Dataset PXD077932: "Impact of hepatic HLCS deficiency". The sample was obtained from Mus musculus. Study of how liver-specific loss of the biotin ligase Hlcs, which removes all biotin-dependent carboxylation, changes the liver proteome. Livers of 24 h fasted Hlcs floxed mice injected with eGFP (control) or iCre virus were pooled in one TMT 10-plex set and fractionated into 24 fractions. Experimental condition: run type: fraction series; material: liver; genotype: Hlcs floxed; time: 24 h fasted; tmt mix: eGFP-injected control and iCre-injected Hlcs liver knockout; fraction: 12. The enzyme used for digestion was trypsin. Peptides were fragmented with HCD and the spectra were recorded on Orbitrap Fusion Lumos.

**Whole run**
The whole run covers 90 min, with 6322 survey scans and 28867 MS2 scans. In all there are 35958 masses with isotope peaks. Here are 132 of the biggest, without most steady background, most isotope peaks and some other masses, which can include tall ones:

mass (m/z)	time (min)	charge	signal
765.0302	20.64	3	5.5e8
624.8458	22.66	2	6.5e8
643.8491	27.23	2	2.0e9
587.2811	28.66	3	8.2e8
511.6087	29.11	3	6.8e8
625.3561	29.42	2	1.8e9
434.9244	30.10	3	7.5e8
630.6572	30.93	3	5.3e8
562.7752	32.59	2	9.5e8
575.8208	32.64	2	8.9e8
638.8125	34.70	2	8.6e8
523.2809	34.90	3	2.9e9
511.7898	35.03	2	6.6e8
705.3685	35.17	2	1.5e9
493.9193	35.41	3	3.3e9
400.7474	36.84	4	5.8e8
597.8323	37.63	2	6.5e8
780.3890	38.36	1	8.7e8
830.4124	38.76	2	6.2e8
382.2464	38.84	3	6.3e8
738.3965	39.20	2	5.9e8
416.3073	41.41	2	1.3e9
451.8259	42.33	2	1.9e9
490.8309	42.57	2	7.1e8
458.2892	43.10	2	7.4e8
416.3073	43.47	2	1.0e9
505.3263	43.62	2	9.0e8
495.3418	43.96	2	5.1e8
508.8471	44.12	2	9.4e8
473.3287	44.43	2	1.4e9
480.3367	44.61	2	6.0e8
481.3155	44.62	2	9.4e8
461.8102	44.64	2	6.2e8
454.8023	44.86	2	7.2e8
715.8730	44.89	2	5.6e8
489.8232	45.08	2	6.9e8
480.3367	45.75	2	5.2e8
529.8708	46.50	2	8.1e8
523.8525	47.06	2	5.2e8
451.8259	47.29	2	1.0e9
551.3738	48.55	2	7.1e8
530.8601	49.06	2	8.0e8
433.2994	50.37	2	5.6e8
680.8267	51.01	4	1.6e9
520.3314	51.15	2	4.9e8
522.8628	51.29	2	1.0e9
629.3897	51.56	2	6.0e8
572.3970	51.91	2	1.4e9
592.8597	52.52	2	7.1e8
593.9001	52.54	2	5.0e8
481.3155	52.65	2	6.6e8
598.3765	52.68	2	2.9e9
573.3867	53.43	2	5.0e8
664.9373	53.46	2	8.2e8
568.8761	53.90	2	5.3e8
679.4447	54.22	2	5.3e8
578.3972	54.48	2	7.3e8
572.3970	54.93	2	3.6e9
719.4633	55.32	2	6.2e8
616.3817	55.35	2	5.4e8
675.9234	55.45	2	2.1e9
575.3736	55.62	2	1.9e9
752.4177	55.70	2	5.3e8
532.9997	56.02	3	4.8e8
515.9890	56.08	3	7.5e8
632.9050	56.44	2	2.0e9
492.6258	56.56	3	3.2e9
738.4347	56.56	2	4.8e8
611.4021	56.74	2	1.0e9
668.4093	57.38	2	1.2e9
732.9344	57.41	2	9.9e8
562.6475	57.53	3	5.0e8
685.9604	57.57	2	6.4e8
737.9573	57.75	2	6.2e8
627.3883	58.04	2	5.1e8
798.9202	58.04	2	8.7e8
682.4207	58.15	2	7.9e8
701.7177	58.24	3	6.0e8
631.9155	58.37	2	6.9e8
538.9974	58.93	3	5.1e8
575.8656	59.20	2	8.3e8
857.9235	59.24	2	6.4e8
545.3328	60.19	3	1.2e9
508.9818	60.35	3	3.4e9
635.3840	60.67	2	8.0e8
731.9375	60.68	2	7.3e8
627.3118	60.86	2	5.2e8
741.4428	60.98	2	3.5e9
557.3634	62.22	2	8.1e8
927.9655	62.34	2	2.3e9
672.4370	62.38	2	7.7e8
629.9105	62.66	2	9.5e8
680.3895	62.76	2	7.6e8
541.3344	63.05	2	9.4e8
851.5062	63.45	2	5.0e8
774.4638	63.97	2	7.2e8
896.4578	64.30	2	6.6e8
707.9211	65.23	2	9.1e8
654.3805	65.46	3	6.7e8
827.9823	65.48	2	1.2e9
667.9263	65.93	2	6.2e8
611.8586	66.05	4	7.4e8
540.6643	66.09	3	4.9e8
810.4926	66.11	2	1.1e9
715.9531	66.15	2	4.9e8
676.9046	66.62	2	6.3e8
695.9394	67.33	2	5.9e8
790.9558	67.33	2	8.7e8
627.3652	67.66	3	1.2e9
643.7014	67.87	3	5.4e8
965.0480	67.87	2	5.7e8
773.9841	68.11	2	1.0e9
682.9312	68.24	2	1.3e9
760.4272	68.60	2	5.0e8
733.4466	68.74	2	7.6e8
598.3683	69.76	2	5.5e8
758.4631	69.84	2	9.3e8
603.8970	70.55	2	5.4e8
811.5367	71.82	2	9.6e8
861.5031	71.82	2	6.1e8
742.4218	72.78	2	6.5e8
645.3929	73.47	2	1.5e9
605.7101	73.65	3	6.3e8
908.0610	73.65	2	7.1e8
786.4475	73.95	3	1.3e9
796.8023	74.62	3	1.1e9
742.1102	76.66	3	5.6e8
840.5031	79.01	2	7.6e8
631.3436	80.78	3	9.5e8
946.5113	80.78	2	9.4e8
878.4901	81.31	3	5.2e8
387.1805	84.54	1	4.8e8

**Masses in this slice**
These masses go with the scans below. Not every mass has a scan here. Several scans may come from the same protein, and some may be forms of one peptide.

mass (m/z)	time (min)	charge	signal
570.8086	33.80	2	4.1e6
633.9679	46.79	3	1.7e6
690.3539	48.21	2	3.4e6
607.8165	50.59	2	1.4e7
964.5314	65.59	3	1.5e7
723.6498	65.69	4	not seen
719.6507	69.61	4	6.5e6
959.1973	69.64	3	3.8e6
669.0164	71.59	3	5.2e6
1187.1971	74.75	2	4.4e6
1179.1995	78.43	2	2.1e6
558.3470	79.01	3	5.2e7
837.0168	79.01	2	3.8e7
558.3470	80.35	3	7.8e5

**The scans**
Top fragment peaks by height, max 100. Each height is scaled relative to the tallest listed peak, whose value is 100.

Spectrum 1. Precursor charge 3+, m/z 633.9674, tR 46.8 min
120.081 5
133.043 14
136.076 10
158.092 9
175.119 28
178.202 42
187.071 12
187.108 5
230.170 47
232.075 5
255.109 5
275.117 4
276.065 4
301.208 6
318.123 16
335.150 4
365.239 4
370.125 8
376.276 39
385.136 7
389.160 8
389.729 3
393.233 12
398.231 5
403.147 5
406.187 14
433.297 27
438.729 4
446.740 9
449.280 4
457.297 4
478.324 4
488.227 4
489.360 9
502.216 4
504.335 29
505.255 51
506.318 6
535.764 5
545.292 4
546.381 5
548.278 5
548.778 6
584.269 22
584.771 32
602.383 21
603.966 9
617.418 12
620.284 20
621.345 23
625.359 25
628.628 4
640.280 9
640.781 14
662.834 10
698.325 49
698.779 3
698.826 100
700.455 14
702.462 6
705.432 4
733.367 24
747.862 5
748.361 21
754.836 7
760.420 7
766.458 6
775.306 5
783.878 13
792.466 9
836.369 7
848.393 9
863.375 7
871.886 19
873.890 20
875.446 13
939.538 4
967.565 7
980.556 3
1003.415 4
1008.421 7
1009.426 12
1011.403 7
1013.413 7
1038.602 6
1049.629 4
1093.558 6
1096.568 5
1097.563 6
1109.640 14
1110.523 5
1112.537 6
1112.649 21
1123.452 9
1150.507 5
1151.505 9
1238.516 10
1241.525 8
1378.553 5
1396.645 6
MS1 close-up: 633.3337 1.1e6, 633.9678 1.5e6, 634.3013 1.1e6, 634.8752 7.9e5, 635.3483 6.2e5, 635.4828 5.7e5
Peak identities:
- C(cam) immonium, 133.043
- Y immonium, 136.076
- y1-NH3, 158.092
- y1, 175.119
- tag ion, 230.170
- y2-NH3, 318.123
- y2, 335.150
- a1, 365.239
- y3-NH3, 389.160
- b1, 393.233
- y3, 406.187
- b5^2+, 446.740
- a2, 478.324
- y4-NH3, 488.227
- y4, 505.255
- b2, 506.318
- b7^2+, 584.269
- b7^2+ M+1, 584.771
- y5, 620.284
- b3, 621.345
- y10^2+, 640.280
- b9^2+, 698.325
- y6, 733.367
- b10^2+, 747.862
- b4-NH3, 760.420
- y7, 848.393
- b5-NH3, 875.446
- y8, 1008.421
- y9, 1123.452
- b7-NH3, 1150.507
Candidate peptides: {"(+229.16)-YIDRDC(+57.02)DLDVAC(+57.02)R": "99%"}
From: Aldehyde dehydrogenase family 3 member A2 (Aldh3a2, P47740)

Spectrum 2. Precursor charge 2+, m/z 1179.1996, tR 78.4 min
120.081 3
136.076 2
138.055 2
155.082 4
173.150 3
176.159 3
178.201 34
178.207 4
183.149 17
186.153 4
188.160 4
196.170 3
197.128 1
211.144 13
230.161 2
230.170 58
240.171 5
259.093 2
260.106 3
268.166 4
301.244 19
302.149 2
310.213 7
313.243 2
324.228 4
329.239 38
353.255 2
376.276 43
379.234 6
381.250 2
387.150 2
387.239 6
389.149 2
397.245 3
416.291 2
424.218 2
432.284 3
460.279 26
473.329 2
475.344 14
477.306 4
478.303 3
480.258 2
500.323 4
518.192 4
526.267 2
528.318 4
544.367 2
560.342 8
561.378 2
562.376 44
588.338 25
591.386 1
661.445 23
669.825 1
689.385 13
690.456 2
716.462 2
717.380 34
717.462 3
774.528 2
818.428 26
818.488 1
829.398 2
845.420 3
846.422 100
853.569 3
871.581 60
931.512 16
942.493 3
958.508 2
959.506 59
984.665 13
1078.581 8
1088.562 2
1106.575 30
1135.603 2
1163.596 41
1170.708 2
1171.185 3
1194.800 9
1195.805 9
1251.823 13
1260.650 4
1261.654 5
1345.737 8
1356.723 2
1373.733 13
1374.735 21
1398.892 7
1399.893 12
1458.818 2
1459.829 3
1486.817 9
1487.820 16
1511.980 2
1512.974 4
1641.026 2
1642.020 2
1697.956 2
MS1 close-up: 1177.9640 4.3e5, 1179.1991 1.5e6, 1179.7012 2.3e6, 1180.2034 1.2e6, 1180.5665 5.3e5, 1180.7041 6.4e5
Peak identities:
- F immonium, 120.081
- internal-GP, 155.082
- internal-PI-CO, 183.149
- internal-PI, 211.144
- tag ion, 230.170
- internal-EE, 259.093
- internal-MQ, 260.106
- internal-GPI, 268.166
- a1, 301.244
- internal-FGP, 302.149
- internal-PIV, 310.213
- internal-PIL, 324.228
- b1, 329.239
- y1, 376.276
- internal-GPIL, 381.250
- internal-QEE, 387.150
- internal-MQE, 389.149
- internal-PIVS, 397.245
- a2, 432.284
- b2, 460.279
- y2, 475.344
- internal-MQEE, 518.192
- y3-H2O, 544.367
- a3, 560.342
- y3, 562.376
- b3, 588.338
- y4, 661.445
- a4, 689.385
- b4, 717.380
- y5, 774.528
- a5, 818.428
- b5-NH3, 829.398
- b5, 846.422
- y6-H2O, 853.569
- y6, 871.581
- a6, 931.512
- b6, 959.506
- y7, 984.665
- a7, 1078.581
- b7-H2O, 1088.562
- b7, 1106.575
- a8, 1135.603
- b8, 1163.596
- y9, 1194.800
- y9 M+1, 1195.805
- y10, 1251.823
- b9, 1260.650
- b9 M+1, 1261.654
- a10, 1345.737
- b10, 1373.733
- b10 M+1, 1374.735
- y11, 1398.892
- a11, 1458.818
- a11 M+1, 1459.829
- b11, 1486.817
- b11 M+1, 1487.820
- y12, 1511.980
- y13, 1641.026
- y13 M+1, 1642.020
Candidate peptides: {"(+229.16)-VMQEEIFGPILPIVSVK(+229.16)": "99%"}
From: Aldehyde dehydrogenase family 3 member A2 (Aldh3a2, P47740)

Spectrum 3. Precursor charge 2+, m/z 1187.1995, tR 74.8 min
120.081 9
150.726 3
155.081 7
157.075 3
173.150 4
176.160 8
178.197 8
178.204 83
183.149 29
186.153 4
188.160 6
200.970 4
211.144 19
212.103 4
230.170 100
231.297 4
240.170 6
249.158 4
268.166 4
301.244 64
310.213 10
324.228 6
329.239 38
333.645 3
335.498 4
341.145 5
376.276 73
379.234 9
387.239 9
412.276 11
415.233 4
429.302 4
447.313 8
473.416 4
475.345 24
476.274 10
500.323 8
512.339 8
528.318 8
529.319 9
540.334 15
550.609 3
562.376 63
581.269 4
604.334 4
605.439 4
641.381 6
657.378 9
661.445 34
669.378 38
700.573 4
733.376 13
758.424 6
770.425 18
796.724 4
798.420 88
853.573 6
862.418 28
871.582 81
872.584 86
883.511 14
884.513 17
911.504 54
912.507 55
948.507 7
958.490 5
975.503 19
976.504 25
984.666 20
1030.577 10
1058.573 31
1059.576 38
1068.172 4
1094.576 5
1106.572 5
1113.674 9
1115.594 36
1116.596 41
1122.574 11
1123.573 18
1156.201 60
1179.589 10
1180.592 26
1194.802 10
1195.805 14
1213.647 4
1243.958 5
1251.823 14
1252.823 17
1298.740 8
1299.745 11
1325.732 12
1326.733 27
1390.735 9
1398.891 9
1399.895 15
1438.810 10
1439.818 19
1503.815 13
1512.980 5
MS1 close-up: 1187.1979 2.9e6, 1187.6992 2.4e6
Compared with scan 2, this peptide measures about 16.00 Da heavier. Shared peaks include scan 2's y2, y3, y4, y6, y7, y9, y10 and y11. Shifted by that mass: that scan's b2 to 476.274, b3 to 604.334, b4 to 733.376, b5 to 862.418, b6 to 975.503.
Peak identities:
- F immonium, 120.081
- tag ion, 230.170
- internal-GPI, 268.166
- a1, 301.244
- internal-PIV, 310.213
- internal-PIL, 324.228
- b1, 329.239
- y1, 376.276
- b2-CH4SO, 412.276
- internal-IFGP, 415.233
- y2, 475.345
- b2, 476.274
- b3-CH4SO, 540.334
- y3, 562.376
- b3, 604.334
- y4, 661.445
- b4-CH4SO, 669.378
- b4, 733.376
- b5-CH4SO, 798.420
- y6-H2O, 853.573
- b5, 862.418
- y6, 871.582
- y6 M+1, 872.584
- b6-CH4SO, 911.504
- b6-CH4SO M+1, 912.507
- b6, 975.503
- y7, 984.666
- b7-CH4SO, 1058.573
- b7-CH4SO M+1, 1059.576
- a7, 1094.576
- b8-CH4SO, 1115.594
- b8-CH4SO M+1, 1116.596
- b7, 1122.574
- b8, 1179.589
- y9, 1194.802
- y9 M+1, 1195.805
- y10, 1251.823
- y10 M+1, 1252.823
- b10-CH4SO, 1325.732
- y11, 1398.891
- y11 M+1, 1399.895
- b11-CH4SO, 1438.810
Candidate peptides: {"(+229.16)-VM(+15.99)QEEIFGPILPIVSVK(+229.16)": "99%"}
From: Aldehyde dehydrogenase family 3 member A2 (Aldh3a2, P47740)

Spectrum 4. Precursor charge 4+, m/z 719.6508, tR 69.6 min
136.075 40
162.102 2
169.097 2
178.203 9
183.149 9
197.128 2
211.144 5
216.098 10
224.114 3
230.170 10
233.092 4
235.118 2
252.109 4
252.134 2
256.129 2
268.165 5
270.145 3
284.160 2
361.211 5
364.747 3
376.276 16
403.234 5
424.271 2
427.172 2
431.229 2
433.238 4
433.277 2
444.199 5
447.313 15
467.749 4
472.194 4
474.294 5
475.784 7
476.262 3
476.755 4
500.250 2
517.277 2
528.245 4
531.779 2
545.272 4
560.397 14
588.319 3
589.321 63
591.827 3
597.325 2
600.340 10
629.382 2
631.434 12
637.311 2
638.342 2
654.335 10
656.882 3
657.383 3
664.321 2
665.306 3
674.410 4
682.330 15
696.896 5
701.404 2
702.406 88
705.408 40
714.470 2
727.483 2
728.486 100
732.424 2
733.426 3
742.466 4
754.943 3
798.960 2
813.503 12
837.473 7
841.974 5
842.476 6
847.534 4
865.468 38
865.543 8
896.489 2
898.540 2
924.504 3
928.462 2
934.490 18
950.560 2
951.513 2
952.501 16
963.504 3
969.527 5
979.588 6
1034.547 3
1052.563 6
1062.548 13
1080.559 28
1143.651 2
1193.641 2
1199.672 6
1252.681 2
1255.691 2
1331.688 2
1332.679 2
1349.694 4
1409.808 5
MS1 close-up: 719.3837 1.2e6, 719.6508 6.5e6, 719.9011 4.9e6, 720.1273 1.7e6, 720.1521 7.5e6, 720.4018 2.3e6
Peak identities:
- Y immonium, 136.075
- internal-PA, 169.097
- internal-PI-CO, 183.149
- internal-VP, 197.128
- internal-PI, 211.144
- internal-SQ, 216.098
- internal-NH-CO, 224.114
- tag ion, 230.170
- internal-HP, 235.118
- internal-NH, 252.109
- internal-PIG, 268.165
- internal-SVP, 284.160
- b1, 361.211
- y5^2+, 364.747
- y1, 376.276
- internal-PIGY, 431.229
- y6^2+, 433.277
- y2, 447.313
- internal-GYNH, 472.194
- b2, 474.294
- internal-PIGYN, 545.272
- y3, 560.397
- b3, 589.321
- y9-NH3^2+, 591.827
- y9^2+, 600.340
- y4, 631.434
- y10^2+, 656.882
- y10^2+ M+1, 657.383
- a4, 674.410
- internal-PIGYNH, 682.330
- y11-NH3^2+, 696.896
- b4, 702.406
- y11^2+, 705.408
- y5, 728.486
- y12^2+, 754.943
- a5, 837.473
- y14^2+, 841.974
- y14^2+ M+1, 842.476
- b5, 865.468
- y6, 865.543
- a6, 924.504
- b6-H2O, 934.490
- b6, 952.501
- y7, 979.588
- a7, 1052.563
- b7-H2O, 1062.548
- b7, 1080.559
- b8, 1193.641
- y9, 1199.672
- b10-H2O, 1349.694
- y11, 1409.808
Candidate peptides: {"(+229.16)-MLDLYSQISSVPIGYNHPALAK(+229.16)": "99%"}
From: 4-aminobutyrate aminotransferase, mitochondrial (Abat, P61922)

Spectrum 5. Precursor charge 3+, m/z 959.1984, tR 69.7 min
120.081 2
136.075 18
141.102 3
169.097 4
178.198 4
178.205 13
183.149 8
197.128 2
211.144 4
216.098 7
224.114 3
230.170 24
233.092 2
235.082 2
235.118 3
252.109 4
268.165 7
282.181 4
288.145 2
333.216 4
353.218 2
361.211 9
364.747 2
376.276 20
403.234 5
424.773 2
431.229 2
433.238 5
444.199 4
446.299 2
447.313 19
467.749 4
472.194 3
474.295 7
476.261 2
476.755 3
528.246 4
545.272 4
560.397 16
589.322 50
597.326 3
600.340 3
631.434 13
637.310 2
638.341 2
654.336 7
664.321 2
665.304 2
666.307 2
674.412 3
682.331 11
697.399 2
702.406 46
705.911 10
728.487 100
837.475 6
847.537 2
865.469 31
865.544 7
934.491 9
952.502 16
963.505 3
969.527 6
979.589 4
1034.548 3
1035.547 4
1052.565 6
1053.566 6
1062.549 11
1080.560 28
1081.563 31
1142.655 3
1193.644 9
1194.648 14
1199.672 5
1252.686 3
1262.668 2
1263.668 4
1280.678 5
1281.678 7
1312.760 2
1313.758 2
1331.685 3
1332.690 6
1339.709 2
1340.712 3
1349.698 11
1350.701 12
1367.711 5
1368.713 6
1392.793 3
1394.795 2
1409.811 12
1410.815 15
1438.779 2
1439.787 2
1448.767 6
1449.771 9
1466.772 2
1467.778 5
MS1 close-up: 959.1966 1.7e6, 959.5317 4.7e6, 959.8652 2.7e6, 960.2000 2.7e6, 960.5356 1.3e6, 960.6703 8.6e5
The same neutral mass as scan 4, at another charge and at about the same time. Recurring here: scan 4's y4, y5, y5^2+, y6, y7, y9, y9^2+ and y11.
Peak identities:
- Y immonium, 136.075
- internal-PA-CO, 141.102
- internal-PA, 169.097
- internal-PI-CO, 183.149
- internal-VP, 197.128
- internal-PI, 211.144
- internal-SQ, 216.098
- internal-NH-CO, 224.114
- tag ion, 230.170
- internal-HP, 235.118
- internal-NH, 252.109
- internal-PIG, 268.165
- internal-PAL, 282.181
- a1, 333.216
- internal-PALA, 353.218
- b1, 361.211
- y5^2+, 364.747
- y1, 376.276
- internal-PIGY, 431.229
- a2, 446.299
- y2, 447.313
- internal-GYNH, 472.194
- b2, 474.295
- internal-PIGYN, 545.272
- y3, 560.397
- b3, 589.322
- y9^2+, 600.340
- y4, 631.434
- a4, 674.412
- internal-PIGYNH, 682.331
- b4, 702.406
- y5, 728.487
- a5, 837.475
- b5, 865.469
- y6, 865.544
- b6-H2O, 934.491
- b6, 952.502
- y7, 979.589
- a7, 1052.565
- a7 M+1, 1053.566
- b7-H2O, 1062.549
- b7, 1080.560
- b7 M+1, 1081.563
- y8, 1142.655
- b8, 1193.644
- y9, 1199.672
- a9, 1252.686
- b9-H2O, 1262.668
- b9, 1280.678
- b9 M+1, 1281.678
- y10, 1312.760
- y10 M+1, 1313.758
- a10, 1339.709
- a10 M+1, 1340.712
- b10-H2O, 1349.698
- b10-H2O M+1, 1350.701
- b10, 1367.711
- b10 M+1, 1368.713
- y11-NH3, 1392.793
- y11, 1409.811
- y11 M+1, 1410.815
- a11, 1438.779
- a11 M+1, 1439.787
- b11-H2O, 1448.767
- b11-H2O M+1, 1449.771
- b11, 1466.772
Candidate peptides: {"(+229.16)-MLDLYSQISSVPIGYNHPALAK(+229.16)": "99%"}
From: 4-aminobutyrate aminotransferase, mitochondrial (Abat, P61922)

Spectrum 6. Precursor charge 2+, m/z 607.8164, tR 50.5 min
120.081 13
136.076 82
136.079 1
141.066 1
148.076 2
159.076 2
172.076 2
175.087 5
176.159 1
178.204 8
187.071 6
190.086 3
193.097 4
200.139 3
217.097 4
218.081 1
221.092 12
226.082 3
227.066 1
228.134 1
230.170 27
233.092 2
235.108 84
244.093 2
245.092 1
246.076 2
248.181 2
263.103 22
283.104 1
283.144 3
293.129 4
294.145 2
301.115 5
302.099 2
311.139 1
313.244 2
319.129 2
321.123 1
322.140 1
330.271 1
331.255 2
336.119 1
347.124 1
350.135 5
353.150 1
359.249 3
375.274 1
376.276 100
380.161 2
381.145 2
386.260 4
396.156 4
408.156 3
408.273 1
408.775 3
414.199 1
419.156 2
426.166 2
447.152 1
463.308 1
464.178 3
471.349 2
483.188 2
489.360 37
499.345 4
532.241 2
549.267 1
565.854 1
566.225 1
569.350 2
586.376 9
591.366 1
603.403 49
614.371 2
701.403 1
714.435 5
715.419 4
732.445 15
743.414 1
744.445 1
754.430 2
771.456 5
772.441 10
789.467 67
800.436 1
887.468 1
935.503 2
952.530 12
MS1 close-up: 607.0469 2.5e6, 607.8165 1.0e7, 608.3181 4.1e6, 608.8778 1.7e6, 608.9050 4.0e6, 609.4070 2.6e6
Peak identities:
- F immonium, 120.081
- Y immonium, 136.076
- internal-GE-CO, 159.076
- internal-GE, 187.071
- internal-YG-CO, 193.097
- internal-NI-CO, 200.139
- internal-YG, 221.092
- internal-EN-H2O, 226.082
- internal-NI, 228.134
- tag ion, 230.170
- a2, 235.108
- internal-EN, 244.093
- b2-H2O, 245.092
- b2, 263.103
- internal-GEN-H2O, 283.104
- internal-FY-CO, 283.144
- internal-GEN, 301.115
- internal-FY, 311.139
- internal-YGE, 350.135
- y1-NH3, 359.249
- y1, 376.276
- b3-H2O, 408.156
- internal-GENI, 414.199
- b3, 426.166
- internal-YGEN, 464.178
- y2-H2O, 471.349
- b4, 483.188
- y2, 489.360
- y3-NH3, 586.376
- y3, 603.403
- y4-H2O, 714.435
- y4-NH3, 715.419
- y4, 732.445
- y5-H2O, 771.456
- y5-NH3, 772.441
- y5, 789.467
- y6-NH3, 935.503
- y6, 952.530
Candidate peptides: {"DFYGENIK(+229.16)": "99%"}
From: Aldehyde dehydrogenase family 3 member A2 (Aldh3a2, P47740)

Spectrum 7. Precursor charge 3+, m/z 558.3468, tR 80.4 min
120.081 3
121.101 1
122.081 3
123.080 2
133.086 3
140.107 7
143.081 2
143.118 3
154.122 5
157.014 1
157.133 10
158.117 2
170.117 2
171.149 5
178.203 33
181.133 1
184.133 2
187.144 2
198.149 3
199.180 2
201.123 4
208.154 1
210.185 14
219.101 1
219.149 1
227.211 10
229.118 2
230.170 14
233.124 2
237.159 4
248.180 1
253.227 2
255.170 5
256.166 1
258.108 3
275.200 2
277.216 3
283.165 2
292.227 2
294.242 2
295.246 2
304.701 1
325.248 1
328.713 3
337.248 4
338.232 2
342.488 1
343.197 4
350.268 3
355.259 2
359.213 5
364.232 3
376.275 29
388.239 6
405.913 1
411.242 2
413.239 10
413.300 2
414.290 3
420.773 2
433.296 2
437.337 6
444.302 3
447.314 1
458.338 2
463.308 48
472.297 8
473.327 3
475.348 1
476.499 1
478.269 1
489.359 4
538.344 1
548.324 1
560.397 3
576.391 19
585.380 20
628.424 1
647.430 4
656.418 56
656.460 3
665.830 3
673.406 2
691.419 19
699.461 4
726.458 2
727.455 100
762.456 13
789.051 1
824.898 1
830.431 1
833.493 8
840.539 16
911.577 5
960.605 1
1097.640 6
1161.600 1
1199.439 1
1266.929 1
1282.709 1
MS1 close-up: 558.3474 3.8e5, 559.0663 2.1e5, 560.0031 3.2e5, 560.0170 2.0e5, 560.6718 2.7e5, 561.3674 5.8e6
Peak identities:
- internal-AA, 143.081
- internal-LS, 201.123
- internal-DL, 229.118
- tag ion, 230.170
- internal-LAA, 256.166
- internal-AAD, 258.108
- b1, 359.213
- y1, 376.275
- a2, 444.302
- y2, 463.308
- b2, 472.297
- y3, 576.391
- b3, 585.380
- a4, 628.424
- b4, 656.418
- y4-H2O, 673.406
- y4, 691.419
- a5, 699.461
- b5, 727.455
- y5, 762.456
- y6, 833.493
- b6, 840.539
- b7, 911.577
- b9, 1097.640
Candidate peptides: {"(+229.16)-EILAAIAADLSK(+229.16)": "99%"}
From: Aldehyde dehydrogenase family 3 member A2 (Aldh3a2, P47740)

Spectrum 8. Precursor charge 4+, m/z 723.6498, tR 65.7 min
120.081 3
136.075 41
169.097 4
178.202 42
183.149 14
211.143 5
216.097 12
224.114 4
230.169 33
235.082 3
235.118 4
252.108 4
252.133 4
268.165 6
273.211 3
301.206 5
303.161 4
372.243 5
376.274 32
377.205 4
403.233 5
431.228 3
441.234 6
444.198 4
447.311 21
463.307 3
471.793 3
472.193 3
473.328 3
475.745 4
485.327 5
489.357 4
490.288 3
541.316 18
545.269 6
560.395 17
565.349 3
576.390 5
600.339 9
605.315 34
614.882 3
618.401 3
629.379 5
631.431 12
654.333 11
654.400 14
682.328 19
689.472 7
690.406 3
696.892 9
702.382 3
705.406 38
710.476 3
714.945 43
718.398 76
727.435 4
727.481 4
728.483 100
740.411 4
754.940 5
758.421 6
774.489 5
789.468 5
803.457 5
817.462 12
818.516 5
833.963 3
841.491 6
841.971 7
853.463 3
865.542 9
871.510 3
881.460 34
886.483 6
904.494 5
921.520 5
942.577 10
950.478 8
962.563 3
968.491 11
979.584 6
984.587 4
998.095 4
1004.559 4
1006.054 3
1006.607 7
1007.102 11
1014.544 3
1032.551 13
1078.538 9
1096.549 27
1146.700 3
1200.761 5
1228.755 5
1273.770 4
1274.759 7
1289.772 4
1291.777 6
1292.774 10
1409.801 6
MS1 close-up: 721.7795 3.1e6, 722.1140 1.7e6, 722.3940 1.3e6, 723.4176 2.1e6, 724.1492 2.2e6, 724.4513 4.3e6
Relative to scan 4, the neutral mass is about 16.00 Da heavier. Shared peaks include scan 4's y5, y6, y7, y9^2+, y11, y11^2+, y12^2+ and y14^2+. Shifted by that mass: that scan's b1 to 377.205, b2 to 490.288, b3 to 605.315, b4 to 718.398, b5 to 881.460.
Peak identities:
- Y immonium, 136.075
- internal-PA, 169.097
- internal-PI-CO, 183.149
- internal-PI, 211.143
- internal-SQ, 216.097
- internal-NH-CO, 224.114
- tag ion, 230.169
- internal-HP, 235.118
- internal-NH, 252.108
- internal-PIG, 268.165
- y1, 376.274
- b1, 377.205
- internal-PIGY, 431.228
- y2, 447.311
- internal-GYNH, 472.193
- b2, 490.288
- b3-CH4SO, 541.316
- internal-PIGYN, 545.269
- y3, 560.395
- y9^2+, 600.339
- b3, 605.315
- y4, 631.431
- b4-CH4SO, 654.400
- internal-PIGYNH, 682.328
- a4, 690.406
- y11-NH3^2+, 696.892
- y11^2+, 705.406
- b4, 718.398
- y5, 728.483
- y12^2+, 754.940
- b5-CH4SO, 817.462
- y14^2+, 841.971
- a5, 853.463
- y6, 865.542
- b5, 881.460
- b6-CH4SO, 904.494
- b6-H2O, 950.478
- b6, 968.491
- y7, 979.584
- y17^2+, 1006.054
- b7-CH4SO, 1032.551
- b7-H2O, 1078.538
- b7, 1096.549
- y11, 1409.801
Candidate peptides: {"(+229.16)-M(+15.99)LDLYSQISSVPIGYNHPALAK(+229.16)": "99%"}
From: 4-aminobutyrate aminotransferase, mitochondrial (Abat, P61922)

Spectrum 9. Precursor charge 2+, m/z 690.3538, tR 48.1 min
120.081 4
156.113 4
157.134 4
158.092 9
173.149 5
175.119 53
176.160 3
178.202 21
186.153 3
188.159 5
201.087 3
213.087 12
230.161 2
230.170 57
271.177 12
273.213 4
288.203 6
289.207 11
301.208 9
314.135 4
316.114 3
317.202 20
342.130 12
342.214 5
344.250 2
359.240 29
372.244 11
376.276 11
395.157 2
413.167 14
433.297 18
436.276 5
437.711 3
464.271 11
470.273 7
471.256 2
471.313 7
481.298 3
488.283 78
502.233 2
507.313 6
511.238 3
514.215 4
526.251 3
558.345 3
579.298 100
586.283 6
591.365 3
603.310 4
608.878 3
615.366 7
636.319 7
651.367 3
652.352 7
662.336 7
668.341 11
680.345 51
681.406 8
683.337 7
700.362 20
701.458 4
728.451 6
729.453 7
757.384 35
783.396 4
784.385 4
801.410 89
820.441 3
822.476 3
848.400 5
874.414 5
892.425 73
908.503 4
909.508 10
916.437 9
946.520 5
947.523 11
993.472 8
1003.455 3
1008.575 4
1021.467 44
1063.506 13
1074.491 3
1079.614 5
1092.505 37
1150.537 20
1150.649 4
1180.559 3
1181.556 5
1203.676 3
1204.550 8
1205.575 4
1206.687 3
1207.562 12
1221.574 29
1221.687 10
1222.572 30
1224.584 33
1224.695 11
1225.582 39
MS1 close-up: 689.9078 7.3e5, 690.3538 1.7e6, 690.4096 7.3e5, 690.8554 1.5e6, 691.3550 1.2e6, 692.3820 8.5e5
Peak identities:
- F immonium, 120.081
- y1-NH3, 158.092
- y1, 175.119
- internal-EA, 201.087
- internal-PD, 213.087
- tag ion, 230.170
- y2-NH3, 271.177
- y2, 288.203
- a1, 289.207
- internal-DTP, 314.135
- internal-DEA, 316.114
- b1, 317.202
- internal-PDE, 342.130
- y3-NH3, 342.214
- y3, 359.240
- internal-PDEA, 413.167
- a2, 436.276
- b2, 464.271
- y4-H2O, 470.273
- y4-NH3, 471.256
- y4, 488.283
- internal-PDEAI, 526.251
- b3, 579.298
- y5-NH3, 586.283
- y5, 603.310
- a4, 652.352
- b4-H2O, 662.336
- b4, 680.345
- y6-NH3, 683.337
- y6, 700.362
- y7-H2O, 783.396
- y7-NH3, 784.385
- y7, 801.410
- b6-H2O, 874.414
- b6, 892.425
- y8, 916.437
- a7, 993.472
- b7-H2O, 1003.455
- b7, 1021.467
- y9, 1063.506
- b8-H2O, 1074.491
- b8, 1092.505
Candidate peptides: {"(+229.16)-SFDTPDEAIR": "99%"}
From: 4-aminobutyrate aminotransferase, mitochondrial (Abat, P61922)

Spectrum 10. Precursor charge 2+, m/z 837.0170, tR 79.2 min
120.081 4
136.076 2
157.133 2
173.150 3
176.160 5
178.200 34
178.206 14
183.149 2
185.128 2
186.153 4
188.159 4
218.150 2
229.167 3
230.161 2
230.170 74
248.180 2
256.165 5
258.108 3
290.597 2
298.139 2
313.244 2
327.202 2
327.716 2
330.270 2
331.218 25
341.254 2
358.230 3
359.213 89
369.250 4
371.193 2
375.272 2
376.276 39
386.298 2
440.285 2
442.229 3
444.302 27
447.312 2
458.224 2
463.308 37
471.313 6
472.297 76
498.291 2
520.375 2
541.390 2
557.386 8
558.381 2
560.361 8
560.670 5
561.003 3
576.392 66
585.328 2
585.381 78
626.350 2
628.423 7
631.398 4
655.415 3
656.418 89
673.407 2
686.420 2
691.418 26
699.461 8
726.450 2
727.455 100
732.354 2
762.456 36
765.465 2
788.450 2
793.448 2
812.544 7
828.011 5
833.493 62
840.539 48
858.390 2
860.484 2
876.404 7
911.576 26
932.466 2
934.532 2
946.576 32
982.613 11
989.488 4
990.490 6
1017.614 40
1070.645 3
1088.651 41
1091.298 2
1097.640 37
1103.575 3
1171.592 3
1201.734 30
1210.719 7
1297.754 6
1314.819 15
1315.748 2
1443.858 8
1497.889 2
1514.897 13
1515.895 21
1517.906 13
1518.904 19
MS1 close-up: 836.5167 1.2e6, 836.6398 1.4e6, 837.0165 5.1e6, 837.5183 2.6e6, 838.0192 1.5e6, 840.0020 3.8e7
Same neutral mass as scan 7, at another charge. Recurring here: scan 7's b7, b9, y1, y2, y3, y4, y5 and y6.
Peak identities:
- internal-LA-CO, 157.133
- internal-LA, 185.128
- tag ion, 230.170
- internal-LAA, 256.165
- internal-AAD, 258.108
- internal-AAIA, 327.202
- a1, 331.218
- b1, 359.213
- internal-ILAA, 369.250
- internal-IAAD, 371.193
- y1, 376.276
- a2, 444.302
- y2, 463.308
- b2, 472.297
- a3, 557.386
- y3-H2O, 558.381
- y3, 576.392
- b3, 585.381
- a4, 628.423
- b4, 656.418
- y4-H2O, 673.407
- y4, 691.418
- a5, 699.461
- b5, 727.455
- y5, 762.456
- a6, 812.544
- precursor-H2O^2+, 828.011
- y6, 833.493
- b6, 840.539
- b7, 911.576
- y7, 946.576
- b8, 982.613
- y8, 1017.614
- y9-H2O, 1070.645
- y9, 1088.651
- b9, 1097.640
- y10, 1201.734
- b10, 1210.719
- b11, 1297.754
- y11, 1314.819
Candidate peptides: {"(+229.16)-EILAAIAADLSK(+229.16)": "99%"}
From: Aldehyde dehydrogenase family 3 member A2 (Aldh3a2, P47740)

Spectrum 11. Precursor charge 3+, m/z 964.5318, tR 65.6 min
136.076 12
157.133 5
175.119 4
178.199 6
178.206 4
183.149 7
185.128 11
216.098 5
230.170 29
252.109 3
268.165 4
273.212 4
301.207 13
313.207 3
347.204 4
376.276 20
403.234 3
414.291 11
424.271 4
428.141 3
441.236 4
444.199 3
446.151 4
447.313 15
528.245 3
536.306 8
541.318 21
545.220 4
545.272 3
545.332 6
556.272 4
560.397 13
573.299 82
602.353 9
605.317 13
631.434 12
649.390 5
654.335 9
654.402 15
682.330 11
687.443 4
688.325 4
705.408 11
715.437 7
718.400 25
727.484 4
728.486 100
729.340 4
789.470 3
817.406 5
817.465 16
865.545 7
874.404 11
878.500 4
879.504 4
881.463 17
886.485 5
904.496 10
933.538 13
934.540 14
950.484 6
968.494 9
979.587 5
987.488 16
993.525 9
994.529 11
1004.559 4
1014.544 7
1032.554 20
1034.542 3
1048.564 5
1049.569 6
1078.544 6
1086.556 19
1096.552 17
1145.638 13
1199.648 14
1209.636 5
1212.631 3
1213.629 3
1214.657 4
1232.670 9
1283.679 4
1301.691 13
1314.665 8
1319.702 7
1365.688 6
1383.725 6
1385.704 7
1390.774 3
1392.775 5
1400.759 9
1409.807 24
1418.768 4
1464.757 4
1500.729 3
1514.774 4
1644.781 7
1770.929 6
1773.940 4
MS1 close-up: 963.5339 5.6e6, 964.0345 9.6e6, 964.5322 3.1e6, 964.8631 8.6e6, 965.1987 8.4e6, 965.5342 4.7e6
The same neutral mass as scan 8, in a different charge state and at about the same time. Shared peaks include scan 8's y2, y3, y4, y5, y6, y7, y11 and y11^2+.
Peak identities:
- Y immonium, 136.076
- tag ion, 230.170
- internal-PIG, 268.165
- y1, 376.276
- y2, 447.313
- b3-CH4SO, 541.318
- internal-PIGYN, 545.272
- y3, 560.397
- b3, 605.317
- y4, 631.434
- b4-CH4SO, 654.402
- internal-PIGYNH, 682.330
- y11^2+, 705.408
- b4, 718.400
- y5, 728.486
- b5-CH4SO, 817.465
- y6, 865.545
- b5, 881.463
- b6-CH4SO, 904.496
- b6-H2O, 950.484
- b6, 968.494
- y7, 979.587
- b7-CH4SO, 1032.554
- b7-H2O, 1078.544
- b7, 1096.552
- b8-CH4SO, 1145.638
- b8, 1209.636
- b9-CH4SO, 1232.670
- b10-CH4SO, 1319.702
- b10-H2O, 1365.688
- y11-NH3, 1392.775
- y11, 1409.807
- b11-CH4SO, 1418.768
- b11-H2O, 1464.757
Candidate peptides: {"(+229.16)-M(+15.99)LDLYSQISSVPIGYNHPALAK(+229.16)": "99%"}
From: 4-aminobutyrate aminotransferase, mitochondrial (Abat, P61922)

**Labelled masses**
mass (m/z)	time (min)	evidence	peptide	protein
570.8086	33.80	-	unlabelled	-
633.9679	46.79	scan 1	(+229.16)-YIDRDC(+57.02)DLDVAC(+57.02)R	Aldh3a2
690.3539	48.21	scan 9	(+229.16)-SFDTPDEAIR	Abat
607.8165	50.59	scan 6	DFYGENIK(+229.16)	Aldh3a2
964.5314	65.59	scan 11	(+229.16)-M(+15.99)LDLYSQISSVPIGYNHPALAK(+229.16)	Abat
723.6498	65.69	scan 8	(+229.16)-M(+15.99)LDLYSQISSVPIGYNHPALAK(+229.16)	Abat
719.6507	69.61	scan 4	(+229.16)-MLDLYSQISSVPIGYNHPALAK(+229.16)	Abat
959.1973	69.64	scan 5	(+229.16)-MLDLYSQISSVPIGYNHPALAK(+229.16)	Abat
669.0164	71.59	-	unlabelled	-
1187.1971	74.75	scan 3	(+229.16)-VM(+15.99)QEEIFGPILPIVSVK(+229.16)	Aldh3a2
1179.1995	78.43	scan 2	(+229.16)-VMQEEIFGPILPIVSVK(+229.16)	Aldh3a2
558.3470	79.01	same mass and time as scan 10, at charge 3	(+229.16)-EILAAIAADLSK(+229.16)	Aldh3a2
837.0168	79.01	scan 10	(+229.16)-EILAAIAADLSK(+229.16)	Aldh3a2
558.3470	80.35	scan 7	(+229.16)-EILAAIAADLSK(+229.16)	Aldh3a2

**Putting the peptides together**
- Scans 1, 2, 3, 6, 7 and 10: 4 peptides of Aldehyde dehydrogenase family 3 member A2 (Aldh3a2, P47740). These scans cover residues 40-51, 215-227, 267-274 and 327-343 of its 484 residues.
- Scans 4, 5, 8, 9 and 11: 2 peptides of 4-aminobutyrate aminotransferase, mitochondrial (Abat, P61922). These scans cover residues 93-114 and 441-450 of its 500 residues.